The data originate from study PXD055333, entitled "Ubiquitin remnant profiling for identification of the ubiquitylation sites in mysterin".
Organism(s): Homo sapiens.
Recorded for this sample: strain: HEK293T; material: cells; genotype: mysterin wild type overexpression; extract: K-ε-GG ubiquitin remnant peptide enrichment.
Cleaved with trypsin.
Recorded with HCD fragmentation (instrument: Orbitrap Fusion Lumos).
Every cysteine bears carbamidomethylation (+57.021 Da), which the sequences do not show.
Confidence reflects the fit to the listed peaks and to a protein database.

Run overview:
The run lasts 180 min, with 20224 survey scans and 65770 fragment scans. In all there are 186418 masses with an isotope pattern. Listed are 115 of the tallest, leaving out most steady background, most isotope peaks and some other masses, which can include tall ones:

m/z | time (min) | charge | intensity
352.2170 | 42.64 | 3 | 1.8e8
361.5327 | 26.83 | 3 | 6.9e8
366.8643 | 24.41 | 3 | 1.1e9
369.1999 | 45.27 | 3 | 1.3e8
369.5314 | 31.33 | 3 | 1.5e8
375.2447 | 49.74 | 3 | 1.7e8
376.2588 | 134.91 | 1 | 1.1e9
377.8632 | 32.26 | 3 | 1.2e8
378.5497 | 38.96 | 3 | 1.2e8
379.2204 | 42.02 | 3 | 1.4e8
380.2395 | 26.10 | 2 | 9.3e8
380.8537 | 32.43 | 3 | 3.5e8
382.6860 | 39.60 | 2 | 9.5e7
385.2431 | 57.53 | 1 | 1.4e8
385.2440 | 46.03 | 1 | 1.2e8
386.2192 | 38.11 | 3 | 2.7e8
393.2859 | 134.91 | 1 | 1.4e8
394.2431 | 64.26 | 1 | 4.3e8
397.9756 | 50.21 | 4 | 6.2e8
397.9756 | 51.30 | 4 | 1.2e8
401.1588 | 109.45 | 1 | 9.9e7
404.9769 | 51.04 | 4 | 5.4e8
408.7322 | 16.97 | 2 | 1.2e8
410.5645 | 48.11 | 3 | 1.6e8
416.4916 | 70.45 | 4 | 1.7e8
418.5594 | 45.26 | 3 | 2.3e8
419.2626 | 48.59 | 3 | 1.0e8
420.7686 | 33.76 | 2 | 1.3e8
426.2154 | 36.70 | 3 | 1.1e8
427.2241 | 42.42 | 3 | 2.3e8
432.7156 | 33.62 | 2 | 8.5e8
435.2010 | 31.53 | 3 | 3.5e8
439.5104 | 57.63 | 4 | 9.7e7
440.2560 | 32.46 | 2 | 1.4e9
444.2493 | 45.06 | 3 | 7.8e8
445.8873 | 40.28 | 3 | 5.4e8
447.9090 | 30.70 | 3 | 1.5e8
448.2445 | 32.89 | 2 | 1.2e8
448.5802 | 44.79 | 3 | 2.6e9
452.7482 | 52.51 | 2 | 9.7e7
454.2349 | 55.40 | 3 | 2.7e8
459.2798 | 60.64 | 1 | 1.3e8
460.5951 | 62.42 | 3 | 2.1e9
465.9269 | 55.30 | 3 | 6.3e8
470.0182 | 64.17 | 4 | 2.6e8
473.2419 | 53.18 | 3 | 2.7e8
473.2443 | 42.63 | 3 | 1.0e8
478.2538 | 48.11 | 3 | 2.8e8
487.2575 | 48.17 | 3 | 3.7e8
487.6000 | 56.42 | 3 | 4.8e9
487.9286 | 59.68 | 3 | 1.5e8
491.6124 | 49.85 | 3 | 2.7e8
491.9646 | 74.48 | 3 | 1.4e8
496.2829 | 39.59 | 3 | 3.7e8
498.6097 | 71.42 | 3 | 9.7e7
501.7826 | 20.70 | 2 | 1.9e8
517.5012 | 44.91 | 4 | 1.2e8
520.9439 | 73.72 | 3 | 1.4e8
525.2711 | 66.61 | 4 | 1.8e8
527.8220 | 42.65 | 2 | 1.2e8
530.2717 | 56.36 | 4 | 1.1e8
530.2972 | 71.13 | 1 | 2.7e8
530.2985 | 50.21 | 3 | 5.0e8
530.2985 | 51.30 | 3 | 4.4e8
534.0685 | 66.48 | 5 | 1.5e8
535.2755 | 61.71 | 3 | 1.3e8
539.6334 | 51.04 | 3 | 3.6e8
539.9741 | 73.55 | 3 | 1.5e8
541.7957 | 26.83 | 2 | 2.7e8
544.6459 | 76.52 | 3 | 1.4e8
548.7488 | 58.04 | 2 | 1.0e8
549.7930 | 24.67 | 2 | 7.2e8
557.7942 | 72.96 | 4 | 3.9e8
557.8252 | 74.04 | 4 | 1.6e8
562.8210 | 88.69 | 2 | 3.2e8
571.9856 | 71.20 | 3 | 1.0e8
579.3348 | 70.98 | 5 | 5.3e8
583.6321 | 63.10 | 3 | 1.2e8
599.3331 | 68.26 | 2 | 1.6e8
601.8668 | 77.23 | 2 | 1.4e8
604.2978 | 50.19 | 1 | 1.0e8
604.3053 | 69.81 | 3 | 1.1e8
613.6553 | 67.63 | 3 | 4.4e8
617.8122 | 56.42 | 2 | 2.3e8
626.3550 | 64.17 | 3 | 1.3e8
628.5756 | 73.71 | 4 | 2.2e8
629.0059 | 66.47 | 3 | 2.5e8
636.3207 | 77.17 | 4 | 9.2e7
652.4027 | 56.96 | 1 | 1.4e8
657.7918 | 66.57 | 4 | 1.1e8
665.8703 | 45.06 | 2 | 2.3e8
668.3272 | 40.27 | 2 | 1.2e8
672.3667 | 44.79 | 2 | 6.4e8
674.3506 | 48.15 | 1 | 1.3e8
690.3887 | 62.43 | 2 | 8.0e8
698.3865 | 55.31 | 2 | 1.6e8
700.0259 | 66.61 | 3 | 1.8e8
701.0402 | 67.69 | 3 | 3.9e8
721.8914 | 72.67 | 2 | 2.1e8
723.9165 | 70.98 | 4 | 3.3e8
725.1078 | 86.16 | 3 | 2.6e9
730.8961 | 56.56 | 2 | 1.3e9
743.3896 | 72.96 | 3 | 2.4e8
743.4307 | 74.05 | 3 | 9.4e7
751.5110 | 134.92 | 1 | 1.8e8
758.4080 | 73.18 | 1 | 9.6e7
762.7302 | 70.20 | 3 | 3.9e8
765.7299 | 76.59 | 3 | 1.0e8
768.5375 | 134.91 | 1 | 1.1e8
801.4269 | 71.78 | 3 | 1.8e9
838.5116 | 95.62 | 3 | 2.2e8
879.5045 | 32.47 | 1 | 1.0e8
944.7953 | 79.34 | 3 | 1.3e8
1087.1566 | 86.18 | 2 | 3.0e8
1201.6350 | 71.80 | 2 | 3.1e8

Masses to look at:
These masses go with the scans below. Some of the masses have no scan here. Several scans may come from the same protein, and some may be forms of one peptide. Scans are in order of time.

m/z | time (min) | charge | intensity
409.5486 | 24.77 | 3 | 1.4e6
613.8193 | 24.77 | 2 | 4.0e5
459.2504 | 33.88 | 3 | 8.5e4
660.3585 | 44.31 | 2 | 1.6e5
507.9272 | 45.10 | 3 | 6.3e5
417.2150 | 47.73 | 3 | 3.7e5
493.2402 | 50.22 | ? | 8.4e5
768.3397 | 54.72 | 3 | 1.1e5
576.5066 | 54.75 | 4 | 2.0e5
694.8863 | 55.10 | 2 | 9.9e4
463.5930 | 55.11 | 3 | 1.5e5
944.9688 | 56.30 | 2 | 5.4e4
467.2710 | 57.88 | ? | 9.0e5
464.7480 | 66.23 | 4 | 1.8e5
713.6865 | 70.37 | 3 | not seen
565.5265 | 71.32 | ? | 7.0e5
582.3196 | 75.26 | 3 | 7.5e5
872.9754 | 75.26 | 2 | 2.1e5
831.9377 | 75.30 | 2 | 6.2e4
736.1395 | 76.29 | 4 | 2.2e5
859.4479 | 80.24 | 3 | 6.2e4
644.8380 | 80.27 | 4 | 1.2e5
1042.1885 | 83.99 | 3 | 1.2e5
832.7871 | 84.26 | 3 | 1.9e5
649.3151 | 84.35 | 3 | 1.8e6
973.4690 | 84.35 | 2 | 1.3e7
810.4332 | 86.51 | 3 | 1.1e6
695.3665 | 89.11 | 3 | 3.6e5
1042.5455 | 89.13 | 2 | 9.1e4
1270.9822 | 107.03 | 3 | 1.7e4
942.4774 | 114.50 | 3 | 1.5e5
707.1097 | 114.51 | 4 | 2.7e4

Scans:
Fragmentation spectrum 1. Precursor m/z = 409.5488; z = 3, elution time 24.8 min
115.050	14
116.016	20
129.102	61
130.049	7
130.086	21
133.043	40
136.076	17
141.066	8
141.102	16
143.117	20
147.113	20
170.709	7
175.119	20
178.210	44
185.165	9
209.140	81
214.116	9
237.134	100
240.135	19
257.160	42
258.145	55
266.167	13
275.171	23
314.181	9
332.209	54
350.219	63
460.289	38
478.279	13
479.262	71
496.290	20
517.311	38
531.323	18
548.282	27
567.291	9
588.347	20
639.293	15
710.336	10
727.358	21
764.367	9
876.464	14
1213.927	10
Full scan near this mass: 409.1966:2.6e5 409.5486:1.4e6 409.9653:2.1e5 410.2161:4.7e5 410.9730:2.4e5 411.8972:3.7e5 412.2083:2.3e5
Fragment matches:
y1-H2O: 129.102
y1-NH3: 130.086
imm(C(cam)): 133.043
y1: 147.113
a2: 209.140
b2: 237.134
b4^2+: 240.135
y2-H2O: 257.160
y2-NH3: 258.145
y2: 275.171
internal AK[+114.0429]: 314.181
b3-H2O: 332.209
b3: 350.219
b4: 479.262
y3: 517.311
y4: 588.347
b5: 639.293
b6: 710.336
Match: HVIECAK[+114.0429]QK
Probability: 99%
Other candidates: nothing close
Source protein: DNA mismatch repair protein Msh2 (MSH2, P43246)

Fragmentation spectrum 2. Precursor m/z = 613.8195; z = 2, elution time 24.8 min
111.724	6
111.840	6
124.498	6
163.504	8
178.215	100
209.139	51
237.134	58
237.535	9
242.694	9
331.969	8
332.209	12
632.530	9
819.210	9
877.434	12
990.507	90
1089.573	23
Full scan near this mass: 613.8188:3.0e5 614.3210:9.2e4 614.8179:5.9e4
Fragment matches:
a2: 209.139
b2: 237.134
b3-H2O: 332.209
y6: 877.434
y7: 990.507
y8: 1089.573
Match: HVIECAK[+114.0429]QK
Probability: 65%
Other candidates: HVIECAKQK[+114.0429], 25%
Too few site-determining ions to place the modification firmly.
Source protein: DNA mismatch repair protein Msh2 (MSH2, P43246)

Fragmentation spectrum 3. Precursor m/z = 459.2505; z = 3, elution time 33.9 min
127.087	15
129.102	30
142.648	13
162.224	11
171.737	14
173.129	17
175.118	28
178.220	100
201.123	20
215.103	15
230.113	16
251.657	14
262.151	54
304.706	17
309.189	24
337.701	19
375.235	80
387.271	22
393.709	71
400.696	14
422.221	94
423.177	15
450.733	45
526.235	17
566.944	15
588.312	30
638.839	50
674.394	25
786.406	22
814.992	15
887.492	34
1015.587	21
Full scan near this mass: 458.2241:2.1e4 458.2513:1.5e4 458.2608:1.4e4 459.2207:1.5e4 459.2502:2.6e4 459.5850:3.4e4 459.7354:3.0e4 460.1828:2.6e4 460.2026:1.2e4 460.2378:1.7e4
Fragment matches:
a2: 173.129
y1: 175.118
b2: 201.123
y3: 387.271
y8^2+: 588.312
y9^2+: 638.839
y6: 887.492
y7: 1015.587
Match: VTCKEEK[+114.0429]VLR
Probability: 98%
Other candidates: nothing close
Source protein: DNA mismatch repair protein Msh2 (MSH2, P43246)

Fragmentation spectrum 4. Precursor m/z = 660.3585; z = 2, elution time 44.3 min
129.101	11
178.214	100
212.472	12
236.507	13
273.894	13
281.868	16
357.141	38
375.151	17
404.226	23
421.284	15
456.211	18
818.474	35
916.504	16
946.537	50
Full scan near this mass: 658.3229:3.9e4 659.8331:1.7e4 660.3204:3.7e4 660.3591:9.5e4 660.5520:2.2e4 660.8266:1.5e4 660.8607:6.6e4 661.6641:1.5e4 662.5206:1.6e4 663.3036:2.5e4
Fragment matches:
y4: 404.226
y8: 818.474
b7: 916.504
y9: 946.537
Match: K[+114.0429]MQSTLISAAR
Probability: 90%
Other candidates: nothing close
Source protein: DNA mismatch repair protein Msh2 (MSH2, P43246)

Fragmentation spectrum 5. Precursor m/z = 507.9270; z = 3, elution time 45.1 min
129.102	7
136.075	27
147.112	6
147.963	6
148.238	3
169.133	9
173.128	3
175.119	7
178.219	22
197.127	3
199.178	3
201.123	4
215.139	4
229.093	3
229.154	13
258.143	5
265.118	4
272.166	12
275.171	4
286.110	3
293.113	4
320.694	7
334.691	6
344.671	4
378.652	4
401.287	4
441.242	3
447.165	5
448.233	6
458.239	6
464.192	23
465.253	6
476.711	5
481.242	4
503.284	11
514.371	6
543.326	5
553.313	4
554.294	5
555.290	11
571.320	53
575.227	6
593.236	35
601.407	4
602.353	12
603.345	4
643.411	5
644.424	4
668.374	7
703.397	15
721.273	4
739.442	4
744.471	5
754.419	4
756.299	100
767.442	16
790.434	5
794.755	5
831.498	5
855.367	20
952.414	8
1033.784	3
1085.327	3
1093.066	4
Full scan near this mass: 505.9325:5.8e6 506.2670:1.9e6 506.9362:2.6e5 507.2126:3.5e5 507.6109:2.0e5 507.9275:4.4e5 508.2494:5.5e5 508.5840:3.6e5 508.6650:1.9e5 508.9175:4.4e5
Fragment matches:
y1-H2O: 129.102
y1: 147.112
b2: 229.093
y2-NH3: 258.143
y2: 275.171
y4: 503.284
y5: 602.353
y6: 703.397
y7: 790.434
Match: NNK[+114.0429]NFSTVDIQK
Probability: 90%
Other candidates: nothing close
Source protein: DNA mismatch repair protein Msh2 (MSH2, P43246)

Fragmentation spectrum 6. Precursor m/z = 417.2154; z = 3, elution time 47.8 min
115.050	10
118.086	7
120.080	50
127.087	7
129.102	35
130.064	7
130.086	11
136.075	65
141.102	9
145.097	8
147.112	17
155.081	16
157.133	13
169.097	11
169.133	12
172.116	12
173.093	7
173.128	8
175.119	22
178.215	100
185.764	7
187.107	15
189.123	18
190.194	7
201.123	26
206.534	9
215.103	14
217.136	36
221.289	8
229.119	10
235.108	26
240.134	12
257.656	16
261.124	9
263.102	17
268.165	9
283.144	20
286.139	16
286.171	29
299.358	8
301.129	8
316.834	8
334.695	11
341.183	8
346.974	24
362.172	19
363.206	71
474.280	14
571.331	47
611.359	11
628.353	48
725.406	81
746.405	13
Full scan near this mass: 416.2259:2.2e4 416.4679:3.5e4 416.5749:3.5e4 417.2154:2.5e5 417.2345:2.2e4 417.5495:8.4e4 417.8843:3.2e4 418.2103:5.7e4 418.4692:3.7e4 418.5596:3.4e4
Fragment matches:
imm(F): 120.080
internal PG-CO: 127.087
imm(Y): 136.075
internal PG: 155.081
y1: 175.119
a2: 187.107
b2: 215.103
internal DF-CO: 235.108
internal YP: 261.124
internal DF: 263.102
y4^2+: 286.171
b3: 362.172
y6^2+: 363.206
y3: 474.280
y4: 571.331
y5: 628.353
y6: 725.406
Match: VDFYPGPGK[+114.0429]R
Probability: 99%
Other candidates: nothing close
Source protein: UDP-N-acetylglucosamine transferase subunit ALG13 (ALG13, Q9NP73)

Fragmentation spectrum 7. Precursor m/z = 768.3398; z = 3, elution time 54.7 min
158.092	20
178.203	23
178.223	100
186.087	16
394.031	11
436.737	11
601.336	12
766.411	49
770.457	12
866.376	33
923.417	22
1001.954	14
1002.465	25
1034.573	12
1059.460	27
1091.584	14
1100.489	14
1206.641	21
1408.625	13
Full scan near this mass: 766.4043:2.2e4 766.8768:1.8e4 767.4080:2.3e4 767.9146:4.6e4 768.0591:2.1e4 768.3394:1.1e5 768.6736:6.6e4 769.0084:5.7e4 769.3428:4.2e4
Fragment matches:
a2: 158.092
b2: 186.087
y12^2+: 866.376
y15^2+: 1001.954
y16^2+: 1059.460
y10: 1408.625
Match: NADGTICYDSTHYK[+114.0429]ETWK
Probability: 50%
Other candidates: NADGTICYDSTHYKETWK[+114.0429], 10%
Too few site-determining ions to place the modification firmly.
Source protein: Aldo-keto reductase family 1 member A1 (AKR1A1, P14550), if the peptide is right

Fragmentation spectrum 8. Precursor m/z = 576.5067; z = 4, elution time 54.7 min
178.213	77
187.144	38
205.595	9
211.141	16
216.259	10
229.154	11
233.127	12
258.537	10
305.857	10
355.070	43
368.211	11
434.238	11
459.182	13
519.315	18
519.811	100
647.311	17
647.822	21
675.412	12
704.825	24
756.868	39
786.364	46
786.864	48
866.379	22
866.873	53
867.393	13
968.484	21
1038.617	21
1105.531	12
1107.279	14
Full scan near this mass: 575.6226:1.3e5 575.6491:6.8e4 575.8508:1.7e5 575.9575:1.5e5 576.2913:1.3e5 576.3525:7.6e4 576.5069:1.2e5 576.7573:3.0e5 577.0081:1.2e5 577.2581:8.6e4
Fragment matches:
y3: 434.238
b5: 459.182
y9^2+: 647.311
y10^2+: 704.825
y11^2+: 786.364
y11^2+ M+1: 786.864
y12^2+: 866.379
y6: 968.484
y7: 1105.531
Match: NADGTICYDSTHYK[+114.0429]ETWK
Probability: 90%
Other candidates: nothing close
Source protein: Aldo-keto reductase family 1 member A1 (AKR1A1, P14550)

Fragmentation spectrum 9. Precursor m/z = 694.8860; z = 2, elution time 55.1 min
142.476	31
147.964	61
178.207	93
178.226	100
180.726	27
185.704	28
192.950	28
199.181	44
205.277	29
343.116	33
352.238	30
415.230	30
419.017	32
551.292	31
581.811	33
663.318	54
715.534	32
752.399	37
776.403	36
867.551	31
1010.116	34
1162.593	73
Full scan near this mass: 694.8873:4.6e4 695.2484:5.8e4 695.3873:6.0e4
Fragment matches:
a2: 199.181
y9^2+: 581.811
y5: 663.318
y6: 776.403
y9: 1162.593
Match: ILGSK[+114.0429]LSSWQR
Probability: 90%
Other candidates: nothing close
Source protein: Neurochondrin (NCDN, Q9UBB6)

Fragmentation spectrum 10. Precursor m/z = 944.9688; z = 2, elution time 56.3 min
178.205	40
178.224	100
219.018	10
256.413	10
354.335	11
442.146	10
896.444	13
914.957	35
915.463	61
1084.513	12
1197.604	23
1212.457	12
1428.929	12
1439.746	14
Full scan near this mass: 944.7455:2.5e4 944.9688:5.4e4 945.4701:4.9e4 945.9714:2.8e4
Fragment matches:
y7: 896.444
y9: 1084.513
y10: 1197.604
y11: 1439.746
Match: FTNSK[+114.0429]LTSLNEEYTK
Probability: 90%
Other candidates: nothing close
Source protein: DNA mismatch repair protein Msh2 (MSH2, P43246)

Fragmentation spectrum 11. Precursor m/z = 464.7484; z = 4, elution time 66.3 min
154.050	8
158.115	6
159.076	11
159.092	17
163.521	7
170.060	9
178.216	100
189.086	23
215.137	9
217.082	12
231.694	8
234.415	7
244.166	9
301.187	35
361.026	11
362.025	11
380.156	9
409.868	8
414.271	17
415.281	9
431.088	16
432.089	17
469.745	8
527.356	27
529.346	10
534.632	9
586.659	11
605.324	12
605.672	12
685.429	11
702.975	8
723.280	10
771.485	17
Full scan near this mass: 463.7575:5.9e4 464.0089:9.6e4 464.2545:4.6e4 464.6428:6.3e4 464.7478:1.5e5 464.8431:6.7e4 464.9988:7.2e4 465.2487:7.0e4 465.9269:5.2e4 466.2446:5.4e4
Fragment matches:
imm(W): 159.092
y2: 244.166
y3: 301.187
y4: 414.271
y5: 527.356
Match: WSHEAEFSK[+114.0429]ILIGPK
Probability: 90%
Other candidates: nothing close
Source protein: Diacylglycerol lipase-beta (DAGLB, Q8NCG7)

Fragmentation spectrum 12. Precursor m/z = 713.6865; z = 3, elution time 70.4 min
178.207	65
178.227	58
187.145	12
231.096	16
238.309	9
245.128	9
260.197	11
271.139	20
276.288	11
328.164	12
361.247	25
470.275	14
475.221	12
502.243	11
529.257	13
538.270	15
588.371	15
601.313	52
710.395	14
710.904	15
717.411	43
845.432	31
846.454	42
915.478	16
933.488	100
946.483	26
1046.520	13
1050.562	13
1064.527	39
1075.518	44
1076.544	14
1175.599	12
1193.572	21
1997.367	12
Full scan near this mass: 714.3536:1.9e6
Fragment matches:
internal TE: 231.096
internal PF: 245.128
y2: 260.197
y3: 361.247
b3: 470.275
internal PFTE: 475.221
internal K[+114.0429]QM: 502.243
b8-H2O^2+: 529.257
b8^2+: 538.270
y5: 588.371
b4: 601.313
y6: 717.411
b6: 845.432
y7: 846.454
y8-H2O: 915.478
y8: 933.488
b7: 946.483
y9-H2O: 1046.520
y9: 1064.527
b8: 1075.518
y10: 1193.572
Match: VK[+114.0429]QMPFTEMSEENITIK
Probability: 99%
Other candidates: nothing close
Source protein: DNA mismatch repair protein Msh2 (MSH2, P43246)

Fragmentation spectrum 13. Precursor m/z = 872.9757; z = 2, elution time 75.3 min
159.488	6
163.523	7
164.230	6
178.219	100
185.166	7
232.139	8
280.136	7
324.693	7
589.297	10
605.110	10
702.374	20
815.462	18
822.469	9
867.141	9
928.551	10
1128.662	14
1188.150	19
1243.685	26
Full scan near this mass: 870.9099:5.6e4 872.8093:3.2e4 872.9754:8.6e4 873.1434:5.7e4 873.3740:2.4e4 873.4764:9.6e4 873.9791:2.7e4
Fragment matches:
y2: 232.139
y5: 589.297
y6: 702.374
y7: 815.462
y8: 928.551
y10: 1128.662
y11: 1243.685
Match: SATK[+114.0429]DSLIIIDELGR
Probability: 99%
Other candidates: nothing close
Source protein: DNA mismatch repair protein Msh2 (MSH2, P43246)

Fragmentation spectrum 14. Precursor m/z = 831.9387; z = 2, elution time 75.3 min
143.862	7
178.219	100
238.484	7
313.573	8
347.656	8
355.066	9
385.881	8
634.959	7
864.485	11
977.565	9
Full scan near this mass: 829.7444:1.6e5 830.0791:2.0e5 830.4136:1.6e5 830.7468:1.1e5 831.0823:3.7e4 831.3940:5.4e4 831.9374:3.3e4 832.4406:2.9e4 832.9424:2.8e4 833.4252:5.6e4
Fragment matches:
y7: 864.485
y8: 977.565
Match: EQGEK[+114.0429]IIQEFLSK
Probability: 60%
Other candidates: nothing close
Source protein: DNA mismatch repair protein Msh2 (MSH2, P43246), if the peptide is right

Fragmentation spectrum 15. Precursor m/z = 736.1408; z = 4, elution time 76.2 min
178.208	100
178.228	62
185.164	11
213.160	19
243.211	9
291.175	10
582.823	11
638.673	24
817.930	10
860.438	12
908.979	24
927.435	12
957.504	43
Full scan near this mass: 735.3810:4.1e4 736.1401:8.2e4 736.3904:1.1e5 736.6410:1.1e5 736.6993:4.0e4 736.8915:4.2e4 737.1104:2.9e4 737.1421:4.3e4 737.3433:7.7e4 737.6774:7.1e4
Fragment matches:
a2: 185.164
b2: 213.160
y16^3+: 638.673
y15^2+: 908.979
y16^2+: 957.504
Match: VLMLTLQNDPPSLETGVQDKEMLK[+114.0429]K
Probability: 30%
Other candidates: VLMLTLQNDPPSLETGVQDK[+114.0429]EMLKK, 25%
Too few site-determining ions to place the modification firmly.
Source protein: Serine/threonine-protein kinase OSR1 (OXSR1, O95747), if the peptide is right

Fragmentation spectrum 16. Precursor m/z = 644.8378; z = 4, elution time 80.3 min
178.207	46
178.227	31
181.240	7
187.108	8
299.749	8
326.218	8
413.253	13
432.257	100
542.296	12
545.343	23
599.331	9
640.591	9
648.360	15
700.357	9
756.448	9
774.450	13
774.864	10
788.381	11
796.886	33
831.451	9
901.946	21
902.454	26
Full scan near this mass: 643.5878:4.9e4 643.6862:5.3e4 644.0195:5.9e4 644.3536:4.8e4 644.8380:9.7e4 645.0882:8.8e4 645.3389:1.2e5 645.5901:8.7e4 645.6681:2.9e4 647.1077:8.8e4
Fragment matches:
b3: 413.253
y4: 432.257
b4: 542.296
y5: 545.343
y7: 774.450
b13^2+: 796.886
b15^2+: 901.946
b15^2+ M+1: 902.454
Match: VAK[+114.0429]ESGYNMIHFTPLQTLGLSR
Probability: 90%
Other candidates: nothing close
Source protein: Glycogen debranching enzyme (AGL, P35573)

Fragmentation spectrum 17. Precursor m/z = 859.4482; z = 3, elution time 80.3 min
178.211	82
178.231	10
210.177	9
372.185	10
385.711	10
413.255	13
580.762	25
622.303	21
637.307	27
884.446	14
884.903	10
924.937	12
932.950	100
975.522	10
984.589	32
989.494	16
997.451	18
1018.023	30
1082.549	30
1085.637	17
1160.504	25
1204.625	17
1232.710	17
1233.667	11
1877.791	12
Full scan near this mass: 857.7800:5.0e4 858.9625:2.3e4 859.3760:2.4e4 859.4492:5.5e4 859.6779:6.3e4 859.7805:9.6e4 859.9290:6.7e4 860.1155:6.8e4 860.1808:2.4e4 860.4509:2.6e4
Fragment matches:
b3: 413.255
y9: 984.589
y18^2+: 1018.023
y19^2+: 1082.549
y10: 1085.637
y11: 1232.710
Match: VAK[+114.0429]ESGYNMIHFTPLQTLGLSR
Probability: 60%
Other candidates: nothing close
Source protein: Glycogen debranching enzyme (AGL, P35573), if the peptide is right

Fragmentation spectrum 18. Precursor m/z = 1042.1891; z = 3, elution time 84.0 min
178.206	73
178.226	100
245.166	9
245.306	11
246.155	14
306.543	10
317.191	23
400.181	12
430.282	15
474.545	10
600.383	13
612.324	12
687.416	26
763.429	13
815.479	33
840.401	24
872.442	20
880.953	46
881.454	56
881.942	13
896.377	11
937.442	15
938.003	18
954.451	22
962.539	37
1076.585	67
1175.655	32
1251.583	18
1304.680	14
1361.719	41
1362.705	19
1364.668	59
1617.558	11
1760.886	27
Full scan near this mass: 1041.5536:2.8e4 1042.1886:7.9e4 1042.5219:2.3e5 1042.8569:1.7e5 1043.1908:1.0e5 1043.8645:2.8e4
Fragment matches:
y2: 246.155
y3: 317.191
internal PSNT: 400.181
y4: 430.282
y6: 600.383
y7: 687.416
y8: 815.479
b5: 840.401
y17-NH3^2+: 872.442
y17^2+: 880.953
y17^2+ M+1: 881.454
b6: 954.451
y9: 962.539
y10: 1076.585
y11: 1175.655
b9: 1251.583
y12: 1304.680
y13: 1361.719
b10: 1364.668
y17: 1760.886
Match: FYTK[+114.0429]WNPEALPSNTGEVNFQSGIIAAR
Probability: 99%
Other candidates: nothing close
Source protein: Glycogen debranching enzyme (AGL, P35573)

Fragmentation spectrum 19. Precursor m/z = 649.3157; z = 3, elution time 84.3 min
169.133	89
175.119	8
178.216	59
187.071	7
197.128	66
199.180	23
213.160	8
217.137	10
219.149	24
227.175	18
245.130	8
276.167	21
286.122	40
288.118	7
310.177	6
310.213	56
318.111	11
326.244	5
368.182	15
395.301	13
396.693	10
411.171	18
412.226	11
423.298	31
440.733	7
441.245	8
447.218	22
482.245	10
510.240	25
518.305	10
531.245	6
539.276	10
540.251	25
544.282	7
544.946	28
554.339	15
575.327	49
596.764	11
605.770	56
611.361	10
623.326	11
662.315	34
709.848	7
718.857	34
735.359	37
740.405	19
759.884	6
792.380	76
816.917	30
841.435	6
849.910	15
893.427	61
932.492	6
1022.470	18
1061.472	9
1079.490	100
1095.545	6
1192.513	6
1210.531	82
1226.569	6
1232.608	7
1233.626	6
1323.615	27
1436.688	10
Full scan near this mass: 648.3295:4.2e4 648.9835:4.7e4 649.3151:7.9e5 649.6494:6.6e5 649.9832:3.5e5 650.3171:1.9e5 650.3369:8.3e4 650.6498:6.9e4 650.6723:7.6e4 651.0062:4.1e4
Fragment matches:
y1: 175.119
y2: 276.167
b8^2+: 447.218
b10-H2O^2+: 531.245
b10^2+: 540.251
b15^2+: 792.380
b8: 893.427
b10-H2O: 1061.472
b10: 1079.490
Match: AARDHREGDAGFGRSSTR
Probability: 90%
Other candidates: nothing close
Source protein: Protein SPATA31F1 (SPATA31F1, Q6ZU69)

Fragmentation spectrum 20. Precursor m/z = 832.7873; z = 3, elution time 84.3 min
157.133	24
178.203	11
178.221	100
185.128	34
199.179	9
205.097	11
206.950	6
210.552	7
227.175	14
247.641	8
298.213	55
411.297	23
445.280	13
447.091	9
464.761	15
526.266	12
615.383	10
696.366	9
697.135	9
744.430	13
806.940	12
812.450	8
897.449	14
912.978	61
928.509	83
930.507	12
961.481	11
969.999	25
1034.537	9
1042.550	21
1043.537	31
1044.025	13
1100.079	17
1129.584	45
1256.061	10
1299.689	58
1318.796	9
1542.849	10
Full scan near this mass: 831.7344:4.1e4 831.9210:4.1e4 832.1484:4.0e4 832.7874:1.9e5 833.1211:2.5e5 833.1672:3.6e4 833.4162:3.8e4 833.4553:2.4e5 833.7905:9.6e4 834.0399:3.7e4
Fragment matches:
a2: 157.133
b2: 185.128
internal II-CO: 199.179
internal II: 227.175
b3: 298.213
b4: 411.297
y8^2+: 464.761
internal PDAK[+114.0429]: 526.266
y5: 615.383
internal PDAK[+114.0429]GL: 696.366
y6: 744.430
y14^2+: 806.940
y16^2+: 912.978
y8: 928.509
y17-NH3^2+: 961.481
y17^2+: 969.999
y18-H2O^2+: 1034.537
y9: 1042.550
y18^2+: 1043.537
y19^2+: 1100.079
y10: 1129.584
y12: 1299.689
Match: AIILFNPDAK[+114.0429]GLSNPSEVEVLR
Probability: 99%
Other candidates: nothing close
Source protein: Retinoic acid receptor RXR-beta (RXRB, P28702)

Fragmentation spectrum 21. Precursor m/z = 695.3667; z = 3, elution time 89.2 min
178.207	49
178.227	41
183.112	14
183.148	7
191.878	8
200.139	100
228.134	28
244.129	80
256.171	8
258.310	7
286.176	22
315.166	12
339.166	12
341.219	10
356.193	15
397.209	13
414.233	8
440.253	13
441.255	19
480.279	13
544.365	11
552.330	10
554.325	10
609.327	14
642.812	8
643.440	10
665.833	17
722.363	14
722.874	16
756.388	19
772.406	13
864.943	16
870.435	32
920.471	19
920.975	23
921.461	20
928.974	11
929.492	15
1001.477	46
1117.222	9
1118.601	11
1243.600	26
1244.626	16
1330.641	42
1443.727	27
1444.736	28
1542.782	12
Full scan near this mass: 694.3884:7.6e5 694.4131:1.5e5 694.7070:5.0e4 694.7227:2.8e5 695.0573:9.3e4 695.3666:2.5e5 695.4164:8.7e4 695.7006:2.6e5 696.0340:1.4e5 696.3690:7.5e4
Fragment matches:
a2: 200.139
b2: 228.134
internal SVV: 286.176
internal QSV: 315.166
b3-NH3: 339.166
b3: 356.193
internal QSVV: 414.233
y4: 480.279
y5: 609.327
y10^2+: 665.833
y11^2+: 722.363
y6: 756.388
y14^2+: 864.943
y7: 870.435
y15-NH3^2+: 920.471
y15-NH3^2+ M+1: 920.975
y15^2+: 928.974
y8: 1001.477
y9: 1243.600
y10: 1330.641
y11: 1443.727
y11 M+1: 1444.736
y12: 1542.782
Match: NLQSVVLSK[+114.0429]MNFESFVK
Probability: 99%
Other candidates: nothing close
Source protein: DNA mismatch repair protein Msh2 (MSH2, P43246)

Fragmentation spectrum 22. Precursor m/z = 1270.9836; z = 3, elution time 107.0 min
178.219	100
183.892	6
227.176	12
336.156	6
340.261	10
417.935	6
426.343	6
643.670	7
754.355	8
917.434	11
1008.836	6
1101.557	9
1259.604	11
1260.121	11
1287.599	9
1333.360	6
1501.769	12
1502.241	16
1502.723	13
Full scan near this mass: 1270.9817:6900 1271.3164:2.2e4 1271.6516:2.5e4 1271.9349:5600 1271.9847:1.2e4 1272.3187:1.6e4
Fragment matches:
b2: 227.176
b3: 340.261
y6: 754.355
y7: 917.434
y9: 1101.557
y20^2+: 1259.604
y11: 1287.599
Match: ILLLQNDPCLLPEVCLLYNK[+114.0429]GEALYGYCNLK
Probability: 60%
Other candidates: nothing close
Source protein: Zinc finger CCCH-type antiviral protein 1-like (ZC3HAV1L, Q96H79), if the peptide is right

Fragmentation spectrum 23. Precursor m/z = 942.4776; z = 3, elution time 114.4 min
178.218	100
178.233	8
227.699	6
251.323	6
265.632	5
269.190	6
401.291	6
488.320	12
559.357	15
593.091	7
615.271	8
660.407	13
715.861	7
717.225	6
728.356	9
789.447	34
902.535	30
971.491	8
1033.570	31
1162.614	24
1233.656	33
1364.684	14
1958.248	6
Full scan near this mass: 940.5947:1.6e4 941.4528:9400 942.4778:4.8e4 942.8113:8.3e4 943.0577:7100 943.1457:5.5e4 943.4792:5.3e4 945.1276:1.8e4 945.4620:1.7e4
Fragment matches:
y3: 401.291
y4: 488.320
y5: 559.357
b7: 615.271
y6: 660.407
b8: 728.356
y7: 789.447
y8: 902.535
y9: 1033.570
y10: 1162.614
y11: 1233.656
y12: 1364.684
Match: VGAGDSQLK[+114.0429]GVSTFMAEMLETASILR
Probability: 90%
Other candidates: nothing close
Source protein: DNA mismatch repair protein Msh2 (MSH2, P43246)

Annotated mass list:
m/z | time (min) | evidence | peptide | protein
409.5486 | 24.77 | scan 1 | HVIECAK[+114.0429]QK | MSH2
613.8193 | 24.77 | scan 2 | HVIECAK[+114.0429]QK (site uncertain) | MSH2
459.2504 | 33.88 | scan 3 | VTCKEEK[+114.0429]VLR | MSH2
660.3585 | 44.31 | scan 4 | K[+114.0429]MQSTLISAAR | MSH2
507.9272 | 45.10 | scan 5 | NNK[+114.0429]NFSTVDIQK | MSH2
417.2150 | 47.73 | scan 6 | VDFYPGPGK[+114.0429]R | ALG13
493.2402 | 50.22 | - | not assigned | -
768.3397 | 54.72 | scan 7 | NADGTICYDSTHYK[+114.0429]ETWK (uncertain) | AKR1A1, if the peptide is right
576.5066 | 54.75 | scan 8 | NADGTICYDSTHYK[+114.0429]ETWK | AKR1A1
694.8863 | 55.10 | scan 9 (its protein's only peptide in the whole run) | ILGSK[+114.0429]LSSWQR | NCDN (rests on one peptide)
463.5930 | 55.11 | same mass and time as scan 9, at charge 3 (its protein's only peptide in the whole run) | ILGSK[+114.0429]LSSWQR | NCDN (rests on one peptide)
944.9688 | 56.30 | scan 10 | FTNSK[+114.0429]LTSLNEEYTK | MSH2
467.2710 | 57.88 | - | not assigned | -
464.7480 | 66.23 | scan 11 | WSHEAEFSK[+114.0429]ILIGPK | DAGLB
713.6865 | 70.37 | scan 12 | VK[+114.0429]QMPFTEMSEENITIK | MSH2
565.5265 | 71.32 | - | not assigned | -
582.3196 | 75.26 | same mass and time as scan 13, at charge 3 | SATK[+114.0429]DSLIIIDELGR | MSH2
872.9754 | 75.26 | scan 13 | SATK[+114.0429]DSLIIIDELGR | MSH2
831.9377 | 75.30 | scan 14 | EQGEK[+114.0429]IIQEFLSK (uncertain) | MSH2, if the peptide is right
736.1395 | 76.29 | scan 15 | VLMLTLQNDPPSLETGVQDKEMLK[+114.0429]K (only a guess) | OXSR1, if the peptide is right
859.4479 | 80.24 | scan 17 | VAK[+114.0429]ESGYNMIHFTPLQTLGLSR (uncertain) | AGL, if the peptide is right
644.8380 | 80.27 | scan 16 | VAK[+114.0429]ESGYNMIHFTPLQTLGLSR | AGL
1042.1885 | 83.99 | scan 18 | FYTK[+114.0429]WNPEALPSNTGEVNFQSGIIAAR | AGL
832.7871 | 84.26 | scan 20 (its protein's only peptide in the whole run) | AIILFNPDAK[+114.0429]GLSNPSEVEVLR | RXRB (rests on one peptide)
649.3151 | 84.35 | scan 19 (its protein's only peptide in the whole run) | AARDHREGDAGFGRSSTR | SPATA31F1 (rests on one peptide)
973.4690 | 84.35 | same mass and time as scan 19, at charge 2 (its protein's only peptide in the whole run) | AARDHREGDAGFGRSSTR | SPATA31F1 (rests on one peptide)
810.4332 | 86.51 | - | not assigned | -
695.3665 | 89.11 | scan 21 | NLQSVVLSK[+114.0429]MNFESFVK | MSH2
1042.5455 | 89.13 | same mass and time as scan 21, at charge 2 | NLQSVVLSK[+114.0429]MNFESFVK | MSH2
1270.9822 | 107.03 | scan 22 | ILLLQNDPCLLPEVCLLYNK[+114.0429]GEALYGYCNLK (uncertain) | ZC3HAV1L, if the peptide is right
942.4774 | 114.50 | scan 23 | VGAGDSQLK[+114.0429]GVSTFMAEMLETASILR | MSH2
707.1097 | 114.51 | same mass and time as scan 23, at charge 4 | VGAGDSQLK[+114.0429]GVSTFMAEMLETASILR | MSH2

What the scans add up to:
- Scans 1, 2, 3, 4, 5, 10, 12, 13, 21 and 23: 9 peptides of DNA mismatch repair protein Msh2 (MSH2, P43246). These scans cover residues 74-90, 491-501, 525-546, 551-565, 712-752, 839-847 and 891-907 of its 934 residues. Scan 14 may belong here too.
- Scans 16 and 18: 2 peptides of Glycogen debranching enzyme (AGL, P35573). These scans cover residues 149-170 and 676-702 of its 1532 residues. Scan 17 may belong here too.